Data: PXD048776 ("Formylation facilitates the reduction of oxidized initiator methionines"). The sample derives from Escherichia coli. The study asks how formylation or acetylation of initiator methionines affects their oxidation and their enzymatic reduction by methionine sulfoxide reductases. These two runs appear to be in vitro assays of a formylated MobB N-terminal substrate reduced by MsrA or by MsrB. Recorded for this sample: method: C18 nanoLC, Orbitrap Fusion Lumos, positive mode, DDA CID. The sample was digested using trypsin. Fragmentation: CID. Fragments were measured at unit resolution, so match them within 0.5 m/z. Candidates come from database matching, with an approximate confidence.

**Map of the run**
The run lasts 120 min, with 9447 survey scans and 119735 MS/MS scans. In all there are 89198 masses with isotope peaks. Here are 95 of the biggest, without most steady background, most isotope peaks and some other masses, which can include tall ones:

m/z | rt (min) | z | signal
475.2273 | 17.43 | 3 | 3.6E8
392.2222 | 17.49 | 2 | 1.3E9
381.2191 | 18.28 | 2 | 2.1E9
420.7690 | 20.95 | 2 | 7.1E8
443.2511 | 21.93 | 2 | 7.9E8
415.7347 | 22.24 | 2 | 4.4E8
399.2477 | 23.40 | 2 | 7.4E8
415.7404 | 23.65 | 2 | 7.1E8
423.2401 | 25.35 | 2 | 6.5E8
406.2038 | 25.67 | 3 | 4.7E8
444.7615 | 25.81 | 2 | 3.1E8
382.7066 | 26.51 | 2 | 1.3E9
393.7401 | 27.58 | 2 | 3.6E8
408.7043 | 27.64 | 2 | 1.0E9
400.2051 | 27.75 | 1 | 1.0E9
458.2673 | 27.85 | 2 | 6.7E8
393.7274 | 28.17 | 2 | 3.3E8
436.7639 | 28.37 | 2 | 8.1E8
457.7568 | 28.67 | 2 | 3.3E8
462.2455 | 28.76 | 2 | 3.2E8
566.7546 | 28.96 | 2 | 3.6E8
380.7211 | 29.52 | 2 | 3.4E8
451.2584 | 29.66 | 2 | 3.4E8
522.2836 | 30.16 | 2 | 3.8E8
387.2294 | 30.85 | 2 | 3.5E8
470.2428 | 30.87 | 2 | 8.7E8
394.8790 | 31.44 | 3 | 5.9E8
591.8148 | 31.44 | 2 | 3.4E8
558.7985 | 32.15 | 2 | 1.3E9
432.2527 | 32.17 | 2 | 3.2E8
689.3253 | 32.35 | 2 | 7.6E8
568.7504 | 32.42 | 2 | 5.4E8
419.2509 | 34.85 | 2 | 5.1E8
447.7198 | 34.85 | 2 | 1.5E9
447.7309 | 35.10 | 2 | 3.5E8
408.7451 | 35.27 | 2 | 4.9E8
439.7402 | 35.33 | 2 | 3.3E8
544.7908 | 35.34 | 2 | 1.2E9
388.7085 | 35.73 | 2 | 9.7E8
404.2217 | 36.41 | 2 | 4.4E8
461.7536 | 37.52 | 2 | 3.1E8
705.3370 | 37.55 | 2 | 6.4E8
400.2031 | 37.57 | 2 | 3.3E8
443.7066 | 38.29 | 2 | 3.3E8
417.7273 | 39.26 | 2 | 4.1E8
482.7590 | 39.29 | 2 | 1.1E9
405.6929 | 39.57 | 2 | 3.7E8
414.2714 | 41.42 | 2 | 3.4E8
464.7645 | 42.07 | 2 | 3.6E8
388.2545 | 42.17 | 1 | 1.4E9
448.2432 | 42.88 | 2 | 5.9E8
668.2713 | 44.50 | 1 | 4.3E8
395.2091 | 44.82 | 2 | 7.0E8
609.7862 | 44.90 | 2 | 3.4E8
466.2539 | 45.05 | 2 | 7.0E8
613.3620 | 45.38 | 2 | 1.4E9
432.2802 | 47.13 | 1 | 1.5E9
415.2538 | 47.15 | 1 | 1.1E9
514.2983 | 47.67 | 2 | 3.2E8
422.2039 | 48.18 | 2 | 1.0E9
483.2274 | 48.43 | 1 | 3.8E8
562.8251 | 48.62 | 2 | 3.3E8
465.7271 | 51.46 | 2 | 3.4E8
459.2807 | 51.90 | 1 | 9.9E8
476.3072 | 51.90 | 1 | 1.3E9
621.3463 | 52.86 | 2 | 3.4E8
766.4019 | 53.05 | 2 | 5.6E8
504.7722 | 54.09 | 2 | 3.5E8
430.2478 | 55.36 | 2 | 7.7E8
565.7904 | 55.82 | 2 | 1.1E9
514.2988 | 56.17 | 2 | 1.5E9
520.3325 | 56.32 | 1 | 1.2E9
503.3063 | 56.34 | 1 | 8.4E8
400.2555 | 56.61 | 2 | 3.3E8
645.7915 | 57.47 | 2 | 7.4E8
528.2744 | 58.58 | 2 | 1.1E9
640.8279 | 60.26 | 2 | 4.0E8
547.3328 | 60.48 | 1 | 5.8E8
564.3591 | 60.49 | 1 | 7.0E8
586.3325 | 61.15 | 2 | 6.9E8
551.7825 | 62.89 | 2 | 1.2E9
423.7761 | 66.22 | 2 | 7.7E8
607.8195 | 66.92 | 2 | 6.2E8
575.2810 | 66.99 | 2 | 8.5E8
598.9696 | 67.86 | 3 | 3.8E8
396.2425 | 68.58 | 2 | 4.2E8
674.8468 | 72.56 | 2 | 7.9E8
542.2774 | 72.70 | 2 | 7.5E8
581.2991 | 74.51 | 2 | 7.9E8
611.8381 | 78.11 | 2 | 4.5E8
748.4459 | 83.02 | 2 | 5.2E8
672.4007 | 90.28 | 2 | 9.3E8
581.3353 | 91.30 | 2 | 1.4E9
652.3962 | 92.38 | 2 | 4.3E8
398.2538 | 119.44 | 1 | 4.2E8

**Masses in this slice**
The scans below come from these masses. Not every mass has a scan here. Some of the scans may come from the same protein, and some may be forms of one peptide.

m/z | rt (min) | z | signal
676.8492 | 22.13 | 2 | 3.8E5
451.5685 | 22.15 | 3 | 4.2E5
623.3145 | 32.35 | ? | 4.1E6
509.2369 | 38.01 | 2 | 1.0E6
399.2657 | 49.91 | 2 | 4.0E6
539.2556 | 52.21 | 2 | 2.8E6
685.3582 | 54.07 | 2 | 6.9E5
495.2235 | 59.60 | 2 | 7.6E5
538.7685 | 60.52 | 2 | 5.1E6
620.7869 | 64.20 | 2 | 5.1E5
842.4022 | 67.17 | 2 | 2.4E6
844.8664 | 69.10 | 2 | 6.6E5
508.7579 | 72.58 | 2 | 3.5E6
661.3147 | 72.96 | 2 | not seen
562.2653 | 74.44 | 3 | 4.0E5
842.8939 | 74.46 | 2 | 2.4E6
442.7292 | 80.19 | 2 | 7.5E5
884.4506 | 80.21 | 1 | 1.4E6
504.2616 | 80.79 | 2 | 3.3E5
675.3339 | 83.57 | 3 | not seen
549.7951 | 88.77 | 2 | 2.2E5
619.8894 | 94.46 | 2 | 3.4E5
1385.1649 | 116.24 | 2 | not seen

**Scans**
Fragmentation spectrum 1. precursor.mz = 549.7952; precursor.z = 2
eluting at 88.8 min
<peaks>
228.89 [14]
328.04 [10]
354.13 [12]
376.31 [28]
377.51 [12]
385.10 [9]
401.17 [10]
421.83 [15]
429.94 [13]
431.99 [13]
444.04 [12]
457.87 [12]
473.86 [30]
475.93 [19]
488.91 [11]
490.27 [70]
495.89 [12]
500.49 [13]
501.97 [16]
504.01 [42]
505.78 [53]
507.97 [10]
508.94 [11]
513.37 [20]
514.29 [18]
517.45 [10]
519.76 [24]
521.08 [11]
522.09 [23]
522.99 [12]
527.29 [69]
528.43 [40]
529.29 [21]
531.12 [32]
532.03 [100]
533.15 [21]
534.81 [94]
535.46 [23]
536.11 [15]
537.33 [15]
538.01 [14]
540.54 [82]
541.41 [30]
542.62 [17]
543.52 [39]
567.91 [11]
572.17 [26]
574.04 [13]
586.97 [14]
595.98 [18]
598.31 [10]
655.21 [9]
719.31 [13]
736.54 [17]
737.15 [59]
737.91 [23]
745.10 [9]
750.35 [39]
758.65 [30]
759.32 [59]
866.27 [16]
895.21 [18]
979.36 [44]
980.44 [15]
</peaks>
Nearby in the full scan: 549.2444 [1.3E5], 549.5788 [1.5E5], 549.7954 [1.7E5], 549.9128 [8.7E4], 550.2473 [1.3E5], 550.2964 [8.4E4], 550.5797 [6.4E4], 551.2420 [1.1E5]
Peak assignments: {"y4": 527.29, "y5 +Q": 655.21, "b5": 444.04, "b6 +Q": 572.17, "b7 +F": 719.31, "b8 +F": 866.27, "b9 +I": 979.36, "prec-H2O 2+": 540.54, "b9 isotope": 980.44}
Leading candidate: TVATAQFFIT - very high, 98%

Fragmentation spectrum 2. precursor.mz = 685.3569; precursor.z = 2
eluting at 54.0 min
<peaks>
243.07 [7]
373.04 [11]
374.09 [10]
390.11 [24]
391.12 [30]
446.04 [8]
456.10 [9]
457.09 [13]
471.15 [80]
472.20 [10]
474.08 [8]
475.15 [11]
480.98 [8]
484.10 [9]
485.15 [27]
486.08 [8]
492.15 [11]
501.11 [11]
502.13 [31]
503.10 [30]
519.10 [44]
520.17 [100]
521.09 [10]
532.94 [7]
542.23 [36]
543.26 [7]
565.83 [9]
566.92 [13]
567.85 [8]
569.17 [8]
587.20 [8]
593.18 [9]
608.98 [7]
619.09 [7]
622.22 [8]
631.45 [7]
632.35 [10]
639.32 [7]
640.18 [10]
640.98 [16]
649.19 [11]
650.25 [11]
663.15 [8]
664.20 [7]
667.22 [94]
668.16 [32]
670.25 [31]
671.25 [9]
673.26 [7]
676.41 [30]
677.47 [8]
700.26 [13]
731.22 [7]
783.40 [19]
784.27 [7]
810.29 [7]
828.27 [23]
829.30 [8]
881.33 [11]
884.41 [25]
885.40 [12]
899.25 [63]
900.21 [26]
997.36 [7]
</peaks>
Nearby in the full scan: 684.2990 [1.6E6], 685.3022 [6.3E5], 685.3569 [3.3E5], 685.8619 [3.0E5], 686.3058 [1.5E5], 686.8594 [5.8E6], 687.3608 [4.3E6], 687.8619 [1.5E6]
Peak assignments: {"y3 +AQR": 374.09, "y4 +P": 471.15, "y5 +A": 542.23, "y6 +Q": 670.25, "y7 +L": 783.40, "y8 +T": 884.41, "y9 +L": 997.36, "b4": 373.04, "b6 +LT": 587.20, "b7 +L": 700.26, "b8 +Q": 828.27, "b9 +A": 899.25, "b6-H2O": 569.17, "b8-H2O": 810.29, "b9-H2O": 881.33, "prec-H2O 2+": 676.41, "y4 isotope": 472.20, "y5 isotope": 543.26, "y6 isotope": 671.25, "y7 isotope": 784.27, "b8 isotope": 829.30, "y8 isotope": 885.40, "b9 isotope": 900.21}
Leading candidate: N(+0.98)ADALTLQAPAQR - very high, 99%

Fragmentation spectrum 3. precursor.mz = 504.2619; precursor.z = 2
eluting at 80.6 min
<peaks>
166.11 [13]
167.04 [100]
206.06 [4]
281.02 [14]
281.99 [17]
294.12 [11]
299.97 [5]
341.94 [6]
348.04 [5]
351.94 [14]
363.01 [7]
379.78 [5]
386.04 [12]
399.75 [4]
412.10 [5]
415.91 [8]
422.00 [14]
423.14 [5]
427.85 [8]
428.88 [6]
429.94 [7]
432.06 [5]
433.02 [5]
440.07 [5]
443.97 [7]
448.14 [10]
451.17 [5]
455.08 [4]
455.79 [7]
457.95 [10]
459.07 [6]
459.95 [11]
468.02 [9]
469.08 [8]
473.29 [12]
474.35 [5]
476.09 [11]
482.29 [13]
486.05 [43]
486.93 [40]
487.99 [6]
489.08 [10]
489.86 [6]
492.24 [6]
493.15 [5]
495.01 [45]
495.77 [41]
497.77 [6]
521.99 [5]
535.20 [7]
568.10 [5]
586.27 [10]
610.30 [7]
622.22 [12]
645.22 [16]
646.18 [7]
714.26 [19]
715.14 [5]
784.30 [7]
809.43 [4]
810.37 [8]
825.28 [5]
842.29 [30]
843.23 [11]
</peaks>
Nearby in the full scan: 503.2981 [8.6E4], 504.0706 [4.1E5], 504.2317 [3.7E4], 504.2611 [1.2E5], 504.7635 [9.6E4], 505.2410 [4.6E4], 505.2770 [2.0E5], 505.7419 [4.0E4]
Peak assignments: {"y1 +F": 166.11, "y3 +GA": 294.12, "y4 +Q": 422.00, "y5 +L": 535.20, "y6 +S": 622.22, "b4": 386.04, "b5 +S": 473.29, "b6 +L": 586.27, "b7 +Q": 714.26, "b9 +GA": 842.29, "b5-H2O": 455.08, "b9-NH3": 825.28, "prec-H2O 2+": 495.01, "y4 isotope": 423.14, "b5 isotope": 474.35, "b7 isotope": 715.14, "b9 isotope": 843.23}
Leading candidate: SALNSLQGAF - very high, 98%

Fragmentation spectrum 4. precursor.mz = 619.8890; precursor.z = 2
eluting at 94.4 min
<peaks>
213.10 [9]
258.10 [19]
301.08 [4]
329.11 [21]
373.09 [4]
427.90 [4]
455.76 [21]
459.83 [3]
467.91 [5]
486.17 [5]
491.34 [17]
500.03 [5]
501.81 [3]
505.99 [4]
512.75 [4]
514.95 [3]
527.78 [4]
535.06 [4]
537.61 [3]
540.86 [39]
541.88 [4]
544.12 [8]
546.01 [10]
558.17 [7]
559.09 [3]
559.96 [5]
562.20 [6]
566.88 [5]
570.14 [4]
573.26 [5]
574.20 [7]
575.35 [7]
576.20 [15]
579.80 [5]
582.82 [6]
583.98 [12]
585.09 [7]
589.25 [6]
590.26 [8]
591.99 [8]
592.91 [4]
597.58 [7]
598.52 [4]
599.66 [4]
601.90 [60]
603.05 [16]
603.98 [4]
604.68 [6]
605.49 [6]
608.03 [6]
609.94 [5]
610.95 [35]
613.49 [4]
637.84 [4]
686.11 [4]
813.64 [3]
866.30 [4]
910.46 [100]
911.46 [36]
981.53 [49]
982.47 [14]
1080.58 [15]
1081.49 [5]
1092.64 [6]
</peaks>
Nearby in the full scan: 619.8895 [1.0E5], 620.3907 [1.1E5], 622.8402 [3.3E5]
Peak assignments: {"y3 +LLK": 373.09, "y4 +I": 486.17, "y8": 910.46, "y8 2+": 455.76, "y9 +A": 981.53, "y9 2+": 491.34, "y10 +V": 1080.58, "y10 2+": 540.86, "y11 2+ +A": 576.20, "b3 +SAV": 258.10, "b4 +A": 329.11, "b11": 1092.64, "a4": 301.08, "prec-H2O 2+": 610.95, "y8 isotope": 911.46, "y9 isotope": 982.47, "y10 isotope": 1081.49}
Leading candidate: SAVAPVDLILLK - very high, 99%

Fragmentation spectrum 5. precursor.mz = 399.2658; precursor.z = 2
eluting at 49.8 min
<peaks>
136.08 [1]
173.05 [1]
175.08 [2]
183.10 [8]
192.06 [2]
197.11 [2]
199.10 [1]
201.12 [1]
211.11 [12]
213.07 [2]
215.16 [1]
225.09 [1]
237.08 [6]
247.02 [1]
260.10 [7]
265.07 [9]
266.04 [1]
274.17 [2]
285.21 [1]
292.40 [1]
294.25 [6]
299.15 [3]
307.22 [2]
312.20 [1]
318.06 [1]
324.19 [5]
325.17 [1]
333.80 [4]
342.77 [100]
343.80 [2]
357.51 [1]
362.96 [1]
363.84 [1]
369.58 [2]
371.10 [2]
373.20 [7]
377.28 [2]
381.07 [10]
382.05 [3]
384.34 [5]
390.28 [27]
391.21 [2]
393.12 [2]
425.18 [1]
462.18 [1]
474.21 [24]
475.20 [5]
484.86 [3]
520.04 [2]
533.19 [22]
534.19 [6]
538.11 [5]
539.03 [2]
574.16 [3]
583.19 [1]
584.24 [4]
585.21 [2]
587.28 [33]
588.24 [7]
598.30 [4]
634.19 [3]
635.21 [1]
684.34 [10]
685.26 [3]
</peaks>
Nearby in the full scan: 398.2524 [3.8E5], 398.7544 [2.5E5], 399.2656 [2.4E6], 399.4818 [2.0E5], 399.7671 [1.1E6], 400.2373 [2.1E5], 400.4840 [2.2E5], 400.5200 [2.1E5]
Peak assignments: {"y2 +VR": 274.17, "y3 +V": 373.20, "y4 +T": 474.21, "y5 +I": 587.28, "y5 2+": 294.25, "y6 +P": 684.34, "y6 2+": 342.77, "b2 +LP": 211.11, "b3 +I": 324.19, "a2": 183.10, "prec-H2O 2+": 390.28, "y4 isotope": 475.20, "y5 isotope": 588.24, "y6 isotope": 685.26}
Leading candidate: LPITVVR - very high, 99%

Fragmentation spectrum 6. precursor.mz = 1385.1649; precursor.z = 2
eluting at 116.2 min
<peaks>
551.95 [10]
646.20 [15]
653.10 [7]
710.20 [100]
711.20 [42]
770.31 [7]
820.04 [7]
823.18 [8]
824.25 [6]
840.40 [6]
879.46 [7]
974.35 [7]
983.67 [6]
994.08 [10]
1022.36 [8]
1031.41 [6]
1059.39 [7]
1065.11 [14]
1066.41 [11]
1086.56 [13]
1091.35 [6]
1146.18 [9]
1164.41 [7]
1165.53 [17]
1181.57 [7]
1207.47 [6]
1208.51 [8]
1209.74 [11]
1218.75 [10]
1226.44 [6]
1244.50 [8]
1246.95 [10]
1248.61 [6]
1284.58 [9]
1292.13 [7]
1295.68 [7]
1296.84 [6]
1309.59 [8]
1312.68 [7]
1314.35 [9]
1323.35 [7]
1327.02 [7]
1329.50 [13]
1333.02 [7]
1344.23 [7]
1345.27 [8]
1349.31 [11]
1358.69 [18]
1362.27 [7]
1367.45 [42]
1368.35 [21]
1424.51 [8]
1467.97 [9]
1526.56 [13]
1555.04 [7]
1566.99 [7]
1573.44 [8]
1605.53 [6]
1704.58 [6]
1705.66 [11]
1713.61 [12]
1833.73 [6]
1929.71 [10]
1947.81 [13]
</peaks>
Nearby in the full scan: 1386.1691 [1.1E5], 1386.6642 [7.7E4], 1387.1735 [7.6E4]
Peak assignments: {"y4": 551.95, "y6 +SA": 710.20, "y9 +ELI": 1065.11, "y10 +V": 1164.41, "y17": 1929.71, "b8": 840.40, "b15": 1605.53, "b16 +V": 1704.58, "b17 +E": 1833.73, "b6-NH3": 653.10, "y6 isotope": 711.20}
Leading candidate: DQIIEAVAAMSVM(+31.99)DVVELISAM(+15.99)EEK - very low, 25%; alternatively DQIIEAVAAM(+31.99)SVMDVVELISAM(+15.99)EEK - very low, 10%

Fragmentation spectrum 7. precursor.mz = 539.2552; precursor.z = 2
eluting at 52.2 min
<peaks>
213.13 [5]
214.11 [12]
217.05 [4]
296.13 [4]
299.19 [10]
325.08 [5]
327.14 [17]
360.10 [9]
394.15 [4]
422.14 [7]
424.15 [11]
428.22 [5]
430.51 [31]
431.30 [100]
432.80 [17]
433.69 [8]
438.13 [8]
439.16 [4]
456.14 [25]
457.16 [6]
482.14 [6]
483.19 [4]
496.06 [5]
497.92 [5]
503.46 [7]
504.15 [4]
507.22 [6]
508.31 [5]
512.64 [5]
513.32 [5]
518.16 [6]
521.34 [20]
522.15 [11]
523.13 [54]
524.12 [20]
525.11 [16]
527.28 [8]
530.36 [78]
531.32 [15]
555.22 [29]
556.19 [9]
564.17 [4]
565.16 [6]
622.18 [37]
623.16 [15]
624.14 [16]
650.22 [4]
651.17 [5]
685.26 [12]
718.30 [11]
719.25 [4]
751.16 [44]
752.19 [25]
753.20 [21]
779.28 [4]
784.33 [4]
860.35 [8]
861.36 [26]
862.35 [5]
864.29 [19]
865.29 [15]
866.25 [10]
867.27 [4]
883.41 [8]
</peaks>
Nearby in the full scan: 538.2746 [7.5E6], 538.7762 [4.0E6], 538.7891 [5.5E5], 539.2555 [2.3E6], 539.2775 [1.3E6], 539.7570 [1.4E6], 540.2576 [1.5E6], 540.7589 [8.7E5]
Peak assignments: {"y2 +GH": 213.13, "y3 +M(+15.99)": 360.10, "y4 +Y": 523.13, "y5 +V": 622.18, "y6 +E": 751.16, "y7 +L": 864.29, "y7 2+": 432.80, "y8 2+ +V": 482.14, "b3 +GGV": 214.11, "b4 +L": 327.14, "b5 +E": 456.14, "b6 +V": 555.22, "b7 +Y": 718.30, "b5-H2O": 438.13, "a4": 299.19, "a5": 428.22, "a6": 527.28, "prec-H2O 2+": 530.36, "b5 isotope": 457.16, "y4 isotope": 524.12, "b6 isotope": 556.19, "y5 isotope": 623.16, "b7 isotope": 719.25, "y6 isotope": 752.19}
Leading candidate: GGVLEVYM(+15.99)GH - very high, 99%

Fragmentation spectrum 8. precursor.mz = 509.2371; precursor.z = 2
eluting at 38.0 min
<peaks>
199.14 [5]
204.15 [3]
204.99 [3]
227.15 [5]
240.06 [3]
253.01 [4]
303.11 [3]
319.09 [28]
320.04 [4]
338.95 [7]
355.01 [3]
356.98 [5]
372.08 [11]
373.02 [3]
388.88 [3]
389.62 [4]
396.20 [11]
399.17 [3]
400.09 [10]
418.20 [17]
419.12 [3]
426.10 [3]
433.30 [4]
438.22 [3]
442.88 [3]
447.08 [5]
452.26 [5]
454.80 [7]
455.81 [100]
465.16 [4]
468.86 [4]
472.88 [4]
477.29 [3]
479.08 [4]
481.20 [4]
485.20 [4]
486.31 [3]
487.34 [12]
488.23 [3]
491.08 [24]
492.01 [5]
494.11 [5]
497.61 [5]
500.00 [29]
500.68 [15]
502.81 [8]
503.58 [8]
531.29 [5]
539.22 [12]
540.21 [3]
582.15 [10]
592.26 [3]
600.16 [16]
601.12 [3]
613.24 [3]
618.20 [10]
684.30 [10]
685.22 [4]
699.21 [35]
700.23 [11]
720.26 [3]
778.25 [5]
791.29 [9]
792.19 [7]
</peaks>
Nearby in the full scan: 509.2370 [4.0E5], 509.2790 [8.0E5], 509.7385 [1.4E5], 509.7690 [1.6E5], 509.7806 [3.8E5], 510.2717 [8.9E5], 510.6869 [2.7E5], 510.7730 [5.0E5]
Peak assignments: {"y2 +GK": 204.15, "y3 +D": 319.09, "y4 +V": 418.20, "y5 +L": 531.29, "y6 +S": 618.20, "y7 +C(+57.02)": 778.25, "b2 +(-17.03)-QQ": 240.06, "b3 +C(+57.02)": 400.09, "b5 +SL": 600.16, "b6 +V": 699.21, "b5-H2O": 582.15, "a3": 372.08, "prec-H2O 2+": 500.00, "y4 isotope": 419.12, "b5 isotope": 601.12, "b6 isotope": 700.23}
Leading candidate: (-17.03)-QQC(+57.02)SLVDGK - very high, 99%

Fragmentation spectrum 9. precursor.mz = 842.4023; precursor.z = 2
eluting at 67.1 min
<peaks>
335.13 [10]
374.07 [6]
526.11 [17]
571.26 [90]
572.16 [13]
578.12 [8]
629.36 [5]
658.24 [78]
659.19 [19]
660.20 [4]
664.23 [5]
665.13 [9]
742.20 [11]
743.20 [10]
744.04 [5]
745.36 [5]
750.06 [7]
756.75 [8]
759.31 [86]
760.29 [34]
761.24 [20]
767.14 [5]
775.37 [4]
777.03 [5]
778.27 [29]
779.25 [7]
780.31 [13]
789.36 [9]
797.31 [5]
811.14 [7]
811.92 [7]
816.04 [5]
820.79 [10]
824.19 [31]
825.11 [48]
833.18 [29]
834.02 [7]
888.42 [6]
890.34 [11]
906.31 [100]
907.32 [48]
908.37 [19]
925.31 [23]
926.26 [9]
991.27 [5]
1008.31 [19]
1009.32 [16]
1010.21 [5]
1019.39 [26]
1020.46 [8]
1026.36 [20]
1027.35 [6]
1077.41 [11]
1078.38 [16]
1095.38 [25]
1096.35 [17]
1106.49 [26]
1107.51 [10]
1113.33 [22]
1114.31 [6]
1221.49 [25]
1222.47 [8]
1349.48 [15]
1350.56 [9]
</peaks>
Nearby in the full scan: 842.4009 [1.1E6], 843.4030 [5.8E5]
Peak assignments: {"y5": 571.26, "y6 +S": 658.24, "y7 +T": 759.31, "y8 +F": 906.31, "y9 +L": 1019.39, "y10 +S": 1106.49, "y11 +D": 1221.49, "y12 +Q": 1349.48, "y13 2+ +Y": 756.75, "b3 +NGY": 335.13, "b5 +QD": 578.12, "b6 +S": 665.13, "b7 +L": 778.27, "b8 +F": 925.31, "b9 +T": 1026.36, "b10 +S": 1113.33, "y8-H2O": 888.42, "b9-H2O": 1008.31, "b10-H2O": 1095.38, "prec-H2O 2+": 833.18, "y5 isotope": 572.16, "y6 isotope": 659.19, "y7 isotope": 760.29, "b7 isotope": 779.25, "y8 isotope": 907.32, "b8 isotope": 926.26, "y9 isotope": 1020.46, "b9 isotope": 1027.35, "y10 isotope": 1107.51, "b10 isotope": 1114.31, "y11 isotope": 1222.47, "y12 isotope": 1350.56}
Leading candidate: NGYQDSLFTSPEVAR - very high, 99%

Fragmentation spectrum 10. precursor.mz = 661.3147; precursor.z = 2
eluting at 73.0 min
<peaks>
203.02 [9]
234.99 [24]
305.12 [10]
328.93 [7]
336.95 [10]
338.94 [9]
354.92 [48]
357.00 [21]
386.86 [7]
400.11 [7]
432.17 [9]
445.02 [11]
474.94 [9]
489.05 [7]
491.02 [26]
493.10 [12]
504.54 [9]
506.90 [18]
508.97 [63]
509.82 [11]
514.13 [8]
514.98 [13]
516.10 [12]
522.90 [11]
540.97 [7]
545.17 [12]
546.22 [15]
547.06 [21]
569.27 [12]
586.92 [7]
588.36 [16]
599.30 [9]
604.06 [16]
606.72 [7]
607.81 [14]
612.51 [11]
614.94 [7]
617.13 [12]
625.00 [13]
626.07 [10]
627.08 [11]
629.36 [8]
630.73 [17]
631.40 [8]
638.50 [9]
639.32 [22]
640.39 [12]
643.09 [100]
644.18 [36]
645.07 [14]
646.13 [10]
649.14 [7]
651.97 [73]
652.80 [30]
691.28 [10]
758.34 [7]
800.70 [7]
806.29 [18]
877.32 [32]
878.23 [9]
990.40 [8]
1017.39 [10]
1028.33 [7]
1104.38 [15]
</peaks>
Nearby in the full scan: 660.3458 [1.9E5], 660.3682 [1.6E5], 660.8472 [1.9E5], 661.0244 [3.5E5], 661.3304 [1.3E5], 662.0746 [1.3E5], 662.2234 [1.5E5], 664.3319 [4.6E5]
Peak assignments: {"y3 +SAK": 305.12, "y4 +W": 491.02, "y6 +SL": 691.28, "y7 +D": 806.29, "y8 +A": 877.32, "y9 +L": 990.40, "b4": 445.02, "b5 +A": 516.10, "b9": 1017.39, "b10 or y10": 1104.38, "prec-H2O 2+": 651.97, "y8 isotope": 878.23}
Leading candidate: GC(+57.02)NLADSLWSAK - very high, 99%

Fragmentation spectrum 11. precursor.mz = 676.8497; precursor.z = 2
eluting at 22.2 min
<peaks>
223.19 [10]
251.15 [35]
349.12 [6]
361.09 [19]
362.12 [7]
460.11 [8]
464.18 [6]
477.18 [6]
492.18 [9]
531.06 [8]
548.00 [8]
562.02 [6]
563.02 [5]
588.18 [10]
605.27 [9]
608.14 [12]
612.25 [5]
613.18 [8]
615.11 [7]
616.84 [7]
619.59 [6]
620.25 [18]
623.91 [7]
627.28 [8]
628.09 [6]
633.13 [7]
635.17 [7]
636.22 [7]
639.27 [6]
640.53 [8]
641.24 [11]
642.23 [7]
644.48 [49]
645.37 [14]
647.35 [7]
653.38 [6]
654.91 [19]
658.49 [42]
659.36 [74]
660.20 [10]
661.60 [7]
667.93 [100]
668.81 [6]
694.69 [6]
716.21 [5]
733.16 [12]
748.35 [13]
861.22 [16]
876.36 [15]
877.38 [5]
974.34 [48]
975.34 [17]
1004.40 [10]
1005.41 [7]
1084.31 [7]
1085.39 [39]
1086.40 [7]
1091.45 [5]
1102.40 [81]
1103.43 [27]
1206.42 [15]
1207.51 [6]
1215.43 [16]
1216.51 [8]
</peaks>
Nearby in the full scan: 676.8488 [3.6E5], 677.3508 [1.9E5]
Peak assignments: {"y3 +SDK": 349.12, "y4 +Q": 477.18, "y5 +Q": 605.27, "y6 +Q": 733.16, "y7 +Q": 861.22, "y8 +L": 974.34, "y9 +Q": 1102.40, "y10 +L": 1215.43, "y10 2+": 608.14, "b2 +HL": 251.15, "b4 +QL": 492.18, "b5 +Q": 620.25, "b6 +Q": 748.35, "b7 +Q": 876.36, "b8 +Q": 1004.40, "b9 +S": 1091.45, "b10 +D": 1206.42, "y4-NH3": 460.11, "y5-NH3": 588.18, "y6-NH3": 716.21, "y9-H2O": 1084.31, "y9-NH3": 1085.39, "b3-H2O": 361.09, "a4": 464.18, "prec-H2O 2+": 667.93, "b7 isotope": 877.38, "y8 isotope": 975.34, "b8 isotope": 1005.41, "y9-NH3 isotope": 1086.40, "y9 isotope": 1103.43, "b10 isotope": 1207.51, "y10 isotope": 1216.51}
Leading candidate: HLQLQQQQSDK - very high, 99%

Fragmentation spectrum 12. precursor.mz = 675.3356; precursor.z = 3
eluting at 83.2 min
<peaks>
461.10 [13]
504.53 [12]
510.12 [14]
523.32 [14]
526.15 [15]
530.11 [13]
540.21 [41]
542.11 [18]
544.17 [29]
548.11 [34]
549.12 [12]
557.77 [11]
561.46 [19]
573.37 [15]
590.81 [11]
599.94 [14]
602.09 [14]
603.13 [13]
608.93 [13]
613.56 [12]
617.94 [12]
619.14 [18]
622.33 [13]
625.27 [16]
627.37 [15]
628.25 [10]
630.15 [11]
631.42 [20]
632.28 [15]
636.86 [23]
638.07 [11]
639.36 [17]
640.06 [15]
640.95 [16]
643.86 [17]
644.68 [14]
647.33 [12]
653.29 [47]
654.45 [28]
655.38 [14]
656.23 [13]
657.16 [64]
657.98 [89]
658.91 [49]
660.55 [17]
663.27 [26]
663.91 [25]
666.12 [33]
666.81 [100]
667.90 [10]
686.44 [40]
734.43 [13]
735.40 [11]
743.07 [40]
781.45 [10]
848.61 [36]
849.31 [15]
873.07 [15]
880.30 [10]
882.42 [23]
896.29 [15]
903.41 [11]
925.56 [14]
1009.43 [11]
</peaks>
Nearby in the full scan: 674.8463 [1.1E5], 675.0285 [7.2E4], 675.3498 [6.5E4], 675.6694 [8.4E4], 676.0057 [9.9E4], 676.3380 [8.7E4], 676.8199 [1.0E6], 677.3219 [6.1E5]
Peak assignments: {"y4": 540.21, "y5 +L": 653.29, "y7 +QV": 880.30, "y9 2+ +LQ": 561.46, "y10 2+ +Q": 625.27, "y14 2+": 848.61, "b8": 903.41, "b11 2+ +LQQ": 636.86, "b12 2+ +V": 686.44, "b13 2+ +L": 743.07, "b16 2+ +MM(+15.99)S": 925.56}
Leading candidate: QTVPEGYQLQQVLMM(+15.99)SR - low, 50%; alternatively QTVPEGYQLQQVLM(+15.99)MSR - low, 40%

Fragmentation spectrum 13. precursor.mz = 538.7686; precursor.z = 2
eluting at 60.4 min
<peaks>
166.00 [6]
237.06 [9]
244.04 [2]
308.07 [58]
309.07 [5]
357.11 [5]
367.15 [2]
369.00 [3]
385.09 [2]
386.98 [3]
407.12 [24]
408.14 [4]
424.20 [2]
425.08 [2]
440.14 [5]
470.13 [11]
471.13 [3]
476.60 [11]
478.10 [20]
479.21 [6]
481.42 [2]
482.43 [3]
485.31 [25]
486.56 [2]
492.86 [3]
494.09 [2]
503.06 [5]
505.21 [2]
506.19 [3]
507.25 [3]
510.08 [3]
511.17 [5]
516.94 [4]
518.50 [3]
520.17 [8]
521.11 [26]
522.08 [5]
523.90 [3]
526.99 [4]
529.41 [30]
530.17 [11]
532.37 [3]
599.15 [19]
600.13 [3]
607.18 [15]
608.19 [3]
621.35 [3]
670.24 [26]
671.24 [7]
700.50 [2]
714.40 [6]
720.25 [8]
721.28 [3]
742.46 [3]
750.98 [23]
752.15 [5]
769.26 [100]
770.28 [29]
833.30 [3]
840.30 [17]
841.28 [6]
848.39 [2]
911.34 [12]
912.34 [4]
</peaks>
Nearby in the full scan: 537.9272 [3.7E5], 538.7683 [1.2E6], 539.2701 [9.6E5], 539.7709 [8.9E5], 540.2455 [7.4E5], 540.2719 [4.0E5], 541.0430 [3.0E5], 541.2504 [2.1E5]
Peak assignments: {"y1 +M(+15.99)": 166.00, "y2 +A": 237.06, "y3 +A": 308.07, "y4 +V": 407.12, "y5 +A": 478.10, "y6 +E": 607.18, "y7 +I": 720.25, "y8 +I": 833.30, "b2 +DQ": 244.04, "b3 +I": 357.11, "b4 +I": 470.13, "b5 +E": 599.15, "b6 +A": 670.24, "b7 +V": 769.26, "b8 +A": 840.30, "b9 +A": 911.34, "y4 isotope": 408.14, "b4 isotope": 471.13, "y5 isotope": 479.21, "b5 isotope": 600.13, "y6 isotope": 608.19, "b6 isotope": 671.24, "y7 isotope": 721.28, "b7 isotope": 770.28, "b8 isotope": 841.28, "b9 isotope": 912.34}
Leading candidate: DQIIEAVAAM(+15.99) - very high, 99%

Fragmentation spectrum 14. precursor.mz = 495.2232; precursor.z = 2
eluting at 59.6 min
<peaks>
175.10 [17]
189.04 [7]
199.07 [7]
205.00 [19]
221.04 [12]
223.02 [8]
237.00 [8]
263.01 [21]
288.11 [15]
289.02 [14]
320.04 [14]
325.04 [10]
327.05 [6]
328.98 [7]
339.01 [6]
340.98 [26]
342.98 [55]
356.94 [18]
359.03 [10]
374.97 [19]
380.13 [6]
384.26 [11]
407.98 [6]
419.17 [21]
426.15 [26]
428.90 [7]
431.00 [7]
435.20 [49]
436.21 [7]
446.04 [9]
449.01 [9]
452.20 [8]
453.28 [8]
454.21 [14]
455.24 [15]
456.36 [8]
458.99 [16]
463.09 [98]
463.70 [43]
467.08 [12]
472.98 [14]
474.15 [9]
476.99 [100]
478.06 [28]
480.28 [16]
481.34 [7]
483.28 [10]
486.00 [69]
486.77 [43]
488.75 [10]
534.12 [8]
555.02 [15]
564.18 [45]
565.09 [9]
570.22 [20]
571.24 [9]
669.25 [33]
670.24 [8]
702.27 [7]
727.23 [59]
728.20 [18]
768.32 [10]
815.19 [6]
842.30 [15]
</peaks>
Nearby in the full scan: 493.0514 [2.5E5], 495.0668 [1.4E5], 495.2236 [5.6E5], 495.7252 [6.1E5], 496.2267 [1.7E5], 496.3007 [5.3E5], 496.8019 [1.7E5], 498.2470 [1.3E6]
Peak assignments: {"y1 +R": 175.10, "y2 +L": 288.11, "y3 +F": 435.20, "y4 +E": 564.18, "y5 +Y": 727.23, "y6 +D": 842.30, "b2 +M(+15.99)D": 263.01, "b3 +Y": 426.15, "b4 +E": 555.02, "b5 +F": 702.27, "b6 +L": 815.19, "b3-H2O": 407.98, "prec-H2O 2+": 486.00, "y3 isotope": 436.21, "y4 isotope": 565.09, "y5 isotope": 728.20}
Leading candidate: M(+15.99)DYEFLR - very high, 99%

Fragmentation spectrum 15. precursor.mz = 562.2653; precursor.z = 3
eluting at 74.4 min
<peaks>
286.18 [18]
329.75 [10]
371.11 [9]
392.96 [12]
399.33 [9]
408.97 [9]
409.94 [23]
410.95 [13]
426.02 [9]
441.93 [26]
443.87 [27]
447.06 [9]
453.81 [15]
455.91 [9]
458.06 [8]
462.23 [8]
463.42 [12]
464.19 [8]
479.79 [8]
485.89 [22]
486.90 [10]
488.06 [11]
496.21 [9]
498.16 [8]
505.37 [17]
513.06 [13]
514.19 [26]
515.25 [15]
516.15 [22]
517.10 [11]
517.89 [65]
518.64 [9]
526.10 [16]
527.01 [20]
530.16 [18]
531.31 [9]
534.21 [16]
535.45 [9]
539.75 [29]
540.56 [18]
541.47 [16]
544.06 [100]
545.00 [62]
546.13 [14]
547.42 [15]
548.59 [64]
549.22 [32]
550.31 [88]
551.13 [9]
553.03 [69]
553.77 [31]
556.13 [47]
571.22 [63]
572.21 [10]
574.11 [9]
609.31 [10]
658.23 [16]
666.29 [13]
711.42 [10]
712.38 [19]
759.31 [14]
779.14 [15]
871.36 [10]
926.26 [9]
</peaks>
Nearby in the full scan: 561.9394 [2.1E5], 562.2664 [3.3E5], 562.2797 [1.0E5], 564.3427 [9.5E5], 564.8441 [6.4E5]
Relative to scan 9, this peptide measures about 0.98 Da heavier. The peaks in common include that scan's y5, y6 and y7.
Peak assignments: {"y5": 571.22, "y6 +S": 658.23, "y7 +T": 759.31, "y8 2+ +F": 453.81, "y10 2+ +SL": 553.77, "b6": 666.29, "b8 +LF": 926.26, "b9 2+ +T": 514.19, "y5 isotope": 572.21}
Leading candidate: N(+0.98)GYQDSLFTSPEVAR - high, 90%

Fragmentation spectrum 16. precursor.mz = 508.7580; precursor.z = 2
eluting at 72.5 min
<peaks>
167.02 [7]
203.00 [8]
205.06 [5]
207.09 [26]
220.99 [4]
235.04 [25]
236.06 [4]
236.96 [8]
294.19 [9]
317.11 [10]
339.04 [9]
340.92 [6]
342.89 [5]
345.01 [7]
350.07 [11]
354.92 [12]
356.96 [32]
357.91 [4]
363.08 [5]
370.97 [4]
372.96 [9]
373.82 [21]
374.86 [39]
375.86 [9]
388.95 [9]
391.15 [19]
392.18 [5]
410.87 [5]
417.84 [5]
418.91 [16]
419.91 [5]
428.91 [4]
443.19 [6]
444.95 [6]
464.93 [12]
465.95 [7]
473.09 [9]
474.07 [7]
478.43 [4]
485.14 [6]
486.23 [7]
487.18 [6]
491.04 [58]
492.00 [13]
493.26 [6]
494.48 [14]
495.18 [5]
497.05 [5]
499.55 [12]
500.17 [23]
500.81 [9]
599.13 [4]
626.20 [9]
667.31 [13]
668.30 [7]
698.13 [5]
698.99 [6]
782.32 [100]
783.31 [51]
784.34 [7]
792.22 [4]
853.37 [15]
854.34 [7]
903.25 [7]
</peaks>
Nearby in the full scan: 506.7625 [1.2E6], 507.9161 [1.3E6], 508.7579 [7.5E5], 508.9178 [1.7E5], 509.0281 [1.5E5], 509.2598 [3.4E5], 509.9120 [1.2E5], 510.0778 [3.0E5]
Peak assignments: {"y2 +FK": 294.19, "y3 +P": 391.15, "y5 +YL": 667.31, "y6 +D": 782.32, "y7 +A": 853.37, "b2 +YA": 235.04, "b3 +D": 350.07, "b5 +YL": 626.20, "y4-H2O": 486.23, "b4-H2O": 495.18, "a2": 207.09, "a4": 485.14, "prec-H2O 2+": 499.55, "y3 isotope": 392.18, "y5 isotope": 668.30, "y6 isotope": 783.31, "y7 isotope": 854.34}
Leading candidate: YADYLPFK - very high, 99%

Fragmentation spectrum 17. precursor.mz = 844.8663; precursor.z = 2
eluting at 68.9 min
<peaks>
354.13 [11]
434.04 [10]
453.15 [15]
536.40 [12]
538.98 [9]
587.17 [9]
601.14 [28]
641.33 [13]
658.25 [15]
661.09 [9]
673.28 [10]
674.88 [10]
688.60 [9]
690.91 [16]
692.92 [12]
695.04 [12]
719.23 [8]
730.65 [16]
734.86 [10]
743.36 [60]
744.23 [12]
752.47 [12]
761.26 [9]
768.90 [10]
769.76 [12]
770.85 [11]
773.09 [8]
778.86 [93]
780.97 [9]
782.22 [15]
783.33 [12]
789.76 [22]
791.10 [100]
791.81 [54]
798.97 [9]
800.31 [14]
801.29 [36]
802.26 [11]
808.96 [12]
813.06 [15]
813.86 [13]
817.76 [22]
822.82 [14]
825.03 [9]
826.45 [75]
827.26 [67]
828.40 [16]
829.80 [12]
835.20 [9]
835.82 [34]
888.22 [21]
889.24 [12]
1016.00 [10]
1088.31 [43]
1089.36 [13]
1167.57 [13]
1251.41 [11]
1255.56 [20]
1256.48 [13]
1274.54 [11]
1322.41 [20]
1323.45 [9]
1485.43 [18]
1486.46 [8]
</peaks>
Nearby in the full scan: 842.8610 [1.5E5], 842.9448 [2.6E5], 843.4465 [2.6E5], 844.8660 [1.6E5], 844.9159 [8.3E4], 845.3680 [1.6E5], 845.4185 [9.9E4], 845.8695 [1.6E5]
Peak assignments: {"y5": 601.14, "y7 +TV": 801.29, "y11": 1255.56, "b4": 434.04, "b8": 888.22, "b10 +TV": 1088.31, "b11 +Y": 1251.41, "b12 +A": 1322.41, "b13 +Y": 1485.43, "prec-H2O 2+": 835.82, "y7 isotope": 802.26, "b8 isotope": 889.24, "b10 isotope": 1089.36, "y11 isotope": 1256.48, "b12 isotope": 1323.45, "b13 isotope": 1486.46}
Leading candidate: SGEC(+57.02)PPPYTVYAYAN - moderate, 80%

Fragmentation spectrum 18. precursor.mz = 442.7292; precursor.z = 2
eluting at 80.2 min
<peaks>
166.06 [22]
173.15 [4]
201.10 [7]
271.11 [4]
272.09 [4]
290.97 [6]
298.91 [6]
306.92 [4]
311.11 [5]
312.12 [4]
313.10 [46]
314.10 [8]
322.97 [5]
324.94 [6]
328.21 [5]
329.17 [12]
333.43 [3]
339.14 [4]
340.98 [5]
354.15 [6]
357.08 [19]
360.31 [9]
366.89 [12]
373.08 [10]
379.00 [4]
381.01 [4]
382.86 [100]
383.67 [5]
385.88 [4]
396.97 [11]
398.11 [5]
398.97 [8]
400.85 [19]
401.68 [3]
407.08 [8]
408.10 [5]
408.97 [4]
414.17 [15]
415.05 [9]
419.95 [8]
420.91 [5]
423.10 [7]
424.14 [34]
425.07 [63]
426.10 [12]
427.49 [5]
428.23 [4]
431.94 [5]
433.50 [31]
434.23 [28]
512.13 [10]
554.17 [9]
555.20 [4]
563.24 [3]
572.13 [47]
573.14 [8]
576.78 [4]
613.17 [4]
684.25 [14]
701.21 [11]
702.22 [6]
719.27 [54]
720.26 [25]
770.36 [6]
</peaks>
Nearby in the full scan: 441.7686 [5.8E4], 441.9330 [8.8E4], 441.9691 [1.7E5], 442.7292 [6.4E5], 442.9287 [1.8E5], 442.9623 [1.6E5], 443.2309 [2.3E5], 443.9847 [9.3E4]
Relative to scan 1, the neutral mass is about 214.13 Da lighter. Recurring here: scan 1's b6 and b7. Shifted by that mass: that scan's y4 to 313.10 (y2 here).
Peak assignments: {"y1 +F": 166.06, "y2 +F": 313.10, "y4 +AQ": 512.13, "y5 +T": 613.17, "y6 +A": 684.25, "b2 +TV": 201.10, "b3 +A": 272.09, "b4 +T": 373.08, "b6 +AQ": 572.13, "b7 +F": 719.27, "y3-H2O": 423.10, "y3-NH3": 424.14, "b6-H2O": 554.17, "b7-H2O": 701.21, "prec-H2O 2+": 433.50, "b6 isotope": 573.14, "b7 isotope": 720.26}
Leading candidate: TVATAQFF - very high, 98%

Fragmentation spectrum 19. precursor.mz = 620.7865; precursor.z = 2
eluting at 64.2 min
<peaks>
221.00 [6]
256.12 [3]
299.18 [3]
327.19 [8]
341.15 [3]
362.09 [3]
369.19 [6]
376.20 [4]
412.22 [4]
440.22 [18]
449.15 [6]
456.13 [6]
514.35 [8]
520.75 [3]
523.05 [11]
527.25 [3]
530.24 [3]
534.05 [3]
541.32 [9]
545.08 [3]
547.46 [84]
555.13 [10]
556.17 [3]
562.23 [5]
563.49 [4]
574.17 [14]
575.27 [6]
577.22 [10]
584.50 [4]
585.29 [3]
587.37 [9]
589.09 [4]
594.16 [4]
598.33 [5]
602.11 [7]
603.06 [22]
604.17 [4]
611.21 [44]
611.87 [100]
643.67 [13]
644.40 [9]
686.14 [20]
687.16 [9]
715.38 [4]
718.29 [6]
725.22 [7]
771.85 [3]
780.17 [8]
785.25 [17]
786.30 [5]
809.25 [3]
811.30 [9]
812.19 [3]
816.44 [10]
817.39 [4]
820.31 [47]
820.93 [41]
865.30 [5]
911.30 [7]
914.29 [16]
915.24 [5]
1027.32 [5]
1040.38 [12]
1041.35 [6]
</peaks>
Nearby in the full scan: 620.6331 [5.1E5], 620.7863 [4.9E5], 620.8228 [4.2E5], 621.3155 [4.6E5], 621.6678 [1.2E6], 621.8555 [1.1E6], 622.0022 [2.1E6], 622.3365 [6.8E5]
Relative to scan 7, this peptide measures about 163.06 Da heavier. The peaks in common include that scan's b4, b5 and b7. Shifted by that mass: scan 7's y2 to 376.20 (y3 here), y3 to 523.05 (y4 here), y4 to 686.14 (y5 here), y5 to 785.25 (y6 here), y6 to 914.29 (y7 here).
Peak assignments: {"y3 +GHY": 376.20, "y4 +M(+15.99)": 523.05, "y5 +Y": 686.14, "y6 +V": 785.25, "y7 +E": 914.29, "y8 +L": 1027.32, "b4": 327.19, "b5 +E": 456.13, "b7 +VY": 718.29, "b8 +M(+15.99)": 865.30, "a4": 299.18, "a6": 527.25, "prec-H2O 2+": 611.87, "y5 isotope": 687.16, "y6 isotope": 786.30, "y7 isotope": 915.24}
Leading candidate: GGVLEVYM(+15.99)GHY - very high, 99%

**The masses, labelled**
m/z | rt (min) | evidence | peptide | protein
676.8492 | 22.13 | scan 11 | HLQLQQQQSDK | ravA
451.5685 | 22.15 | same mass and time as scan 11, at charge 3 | HLQLQQQQSDK | ravA
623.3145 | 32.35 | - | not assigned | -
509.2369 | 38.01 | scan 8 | (-17.03)-QQC(+57.02)SLVDGK | agp
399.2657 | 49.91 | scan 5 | LPITVVR | mnmE
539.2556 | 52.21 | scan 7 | GGVLEVYM(+15.99)GH | agp
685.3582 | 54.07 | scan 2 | N(+0.98)ADALTLQAPAQR | agp
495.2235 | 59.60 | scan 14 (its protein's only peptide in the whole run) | M(+15.99)DYEFLR | yacL (rests on one peptide)
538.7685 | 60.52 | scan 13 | DQIIEAVAAM(+15.99) | rplL
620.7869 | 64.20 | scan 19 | GGVLEVYM(+15.99)GHY | agp
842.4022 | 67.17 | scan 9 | NGYQDSLFTSPEVAR | agp
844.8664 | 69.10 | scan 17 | SGEC(+57.02)PPPYTVYAYAN (uncertain) | agp, if the peptide is right
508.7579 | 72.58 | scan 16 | YADYLPFK | mnmE
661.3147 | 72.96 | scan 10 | GC(+57.02)NLADSLWSAK | mmuM
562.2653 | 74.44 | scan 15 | N(+0.98)GYQDSLFTSPEVAR | agp
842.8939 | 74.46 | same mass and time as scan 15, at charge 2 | N(+0.98)GYQDSLFTSPEVAR | agp
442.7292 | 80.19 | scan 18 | TVATAQFF | agp
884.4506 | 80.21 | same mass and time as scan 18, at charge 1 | TVATAQFF | agp
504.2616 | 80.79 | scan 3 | SALNSLQGAF | mnmE
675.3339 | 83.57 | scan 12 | QTVPEGYQLQQVLMM(+15.99)SR (site uncertain) | agp
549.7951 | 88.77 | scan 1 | TVATAQFFIT | agp
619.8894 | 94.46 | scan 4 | SAVAPVDLILLK | ravA
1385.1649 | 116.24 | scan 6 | DQIIEAVAAMSVM(+31.99)DVVELISAM(+15.99)EEK (only a guess) | rplL, if the peptide is right

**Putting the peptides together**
- Scans 1, 2, 7, 8, 9, 12, 15, 18 and 19: 8 peptides of Glucose-1-phosphatase (agp, P19926). These scans cover residues 23-39, 75-85, 117-126, 200-208, 267-281 and 371-383 of its 413 residues. Scan 17 may belong here too.
- Scans 3, 5 and 16: 3 peptides of tRNA modification GTPase MnmE (mnmE, Q8XB41). These scans cover residues 45-52, 143-152 and 328-334 of its 454 residues.
- Scans 4 and 11: 2 peptides of Regulatory ATPase RavA (ravA, Q8XAX4). These scans cover residues 270-281 and 323-333 of its 498 residues.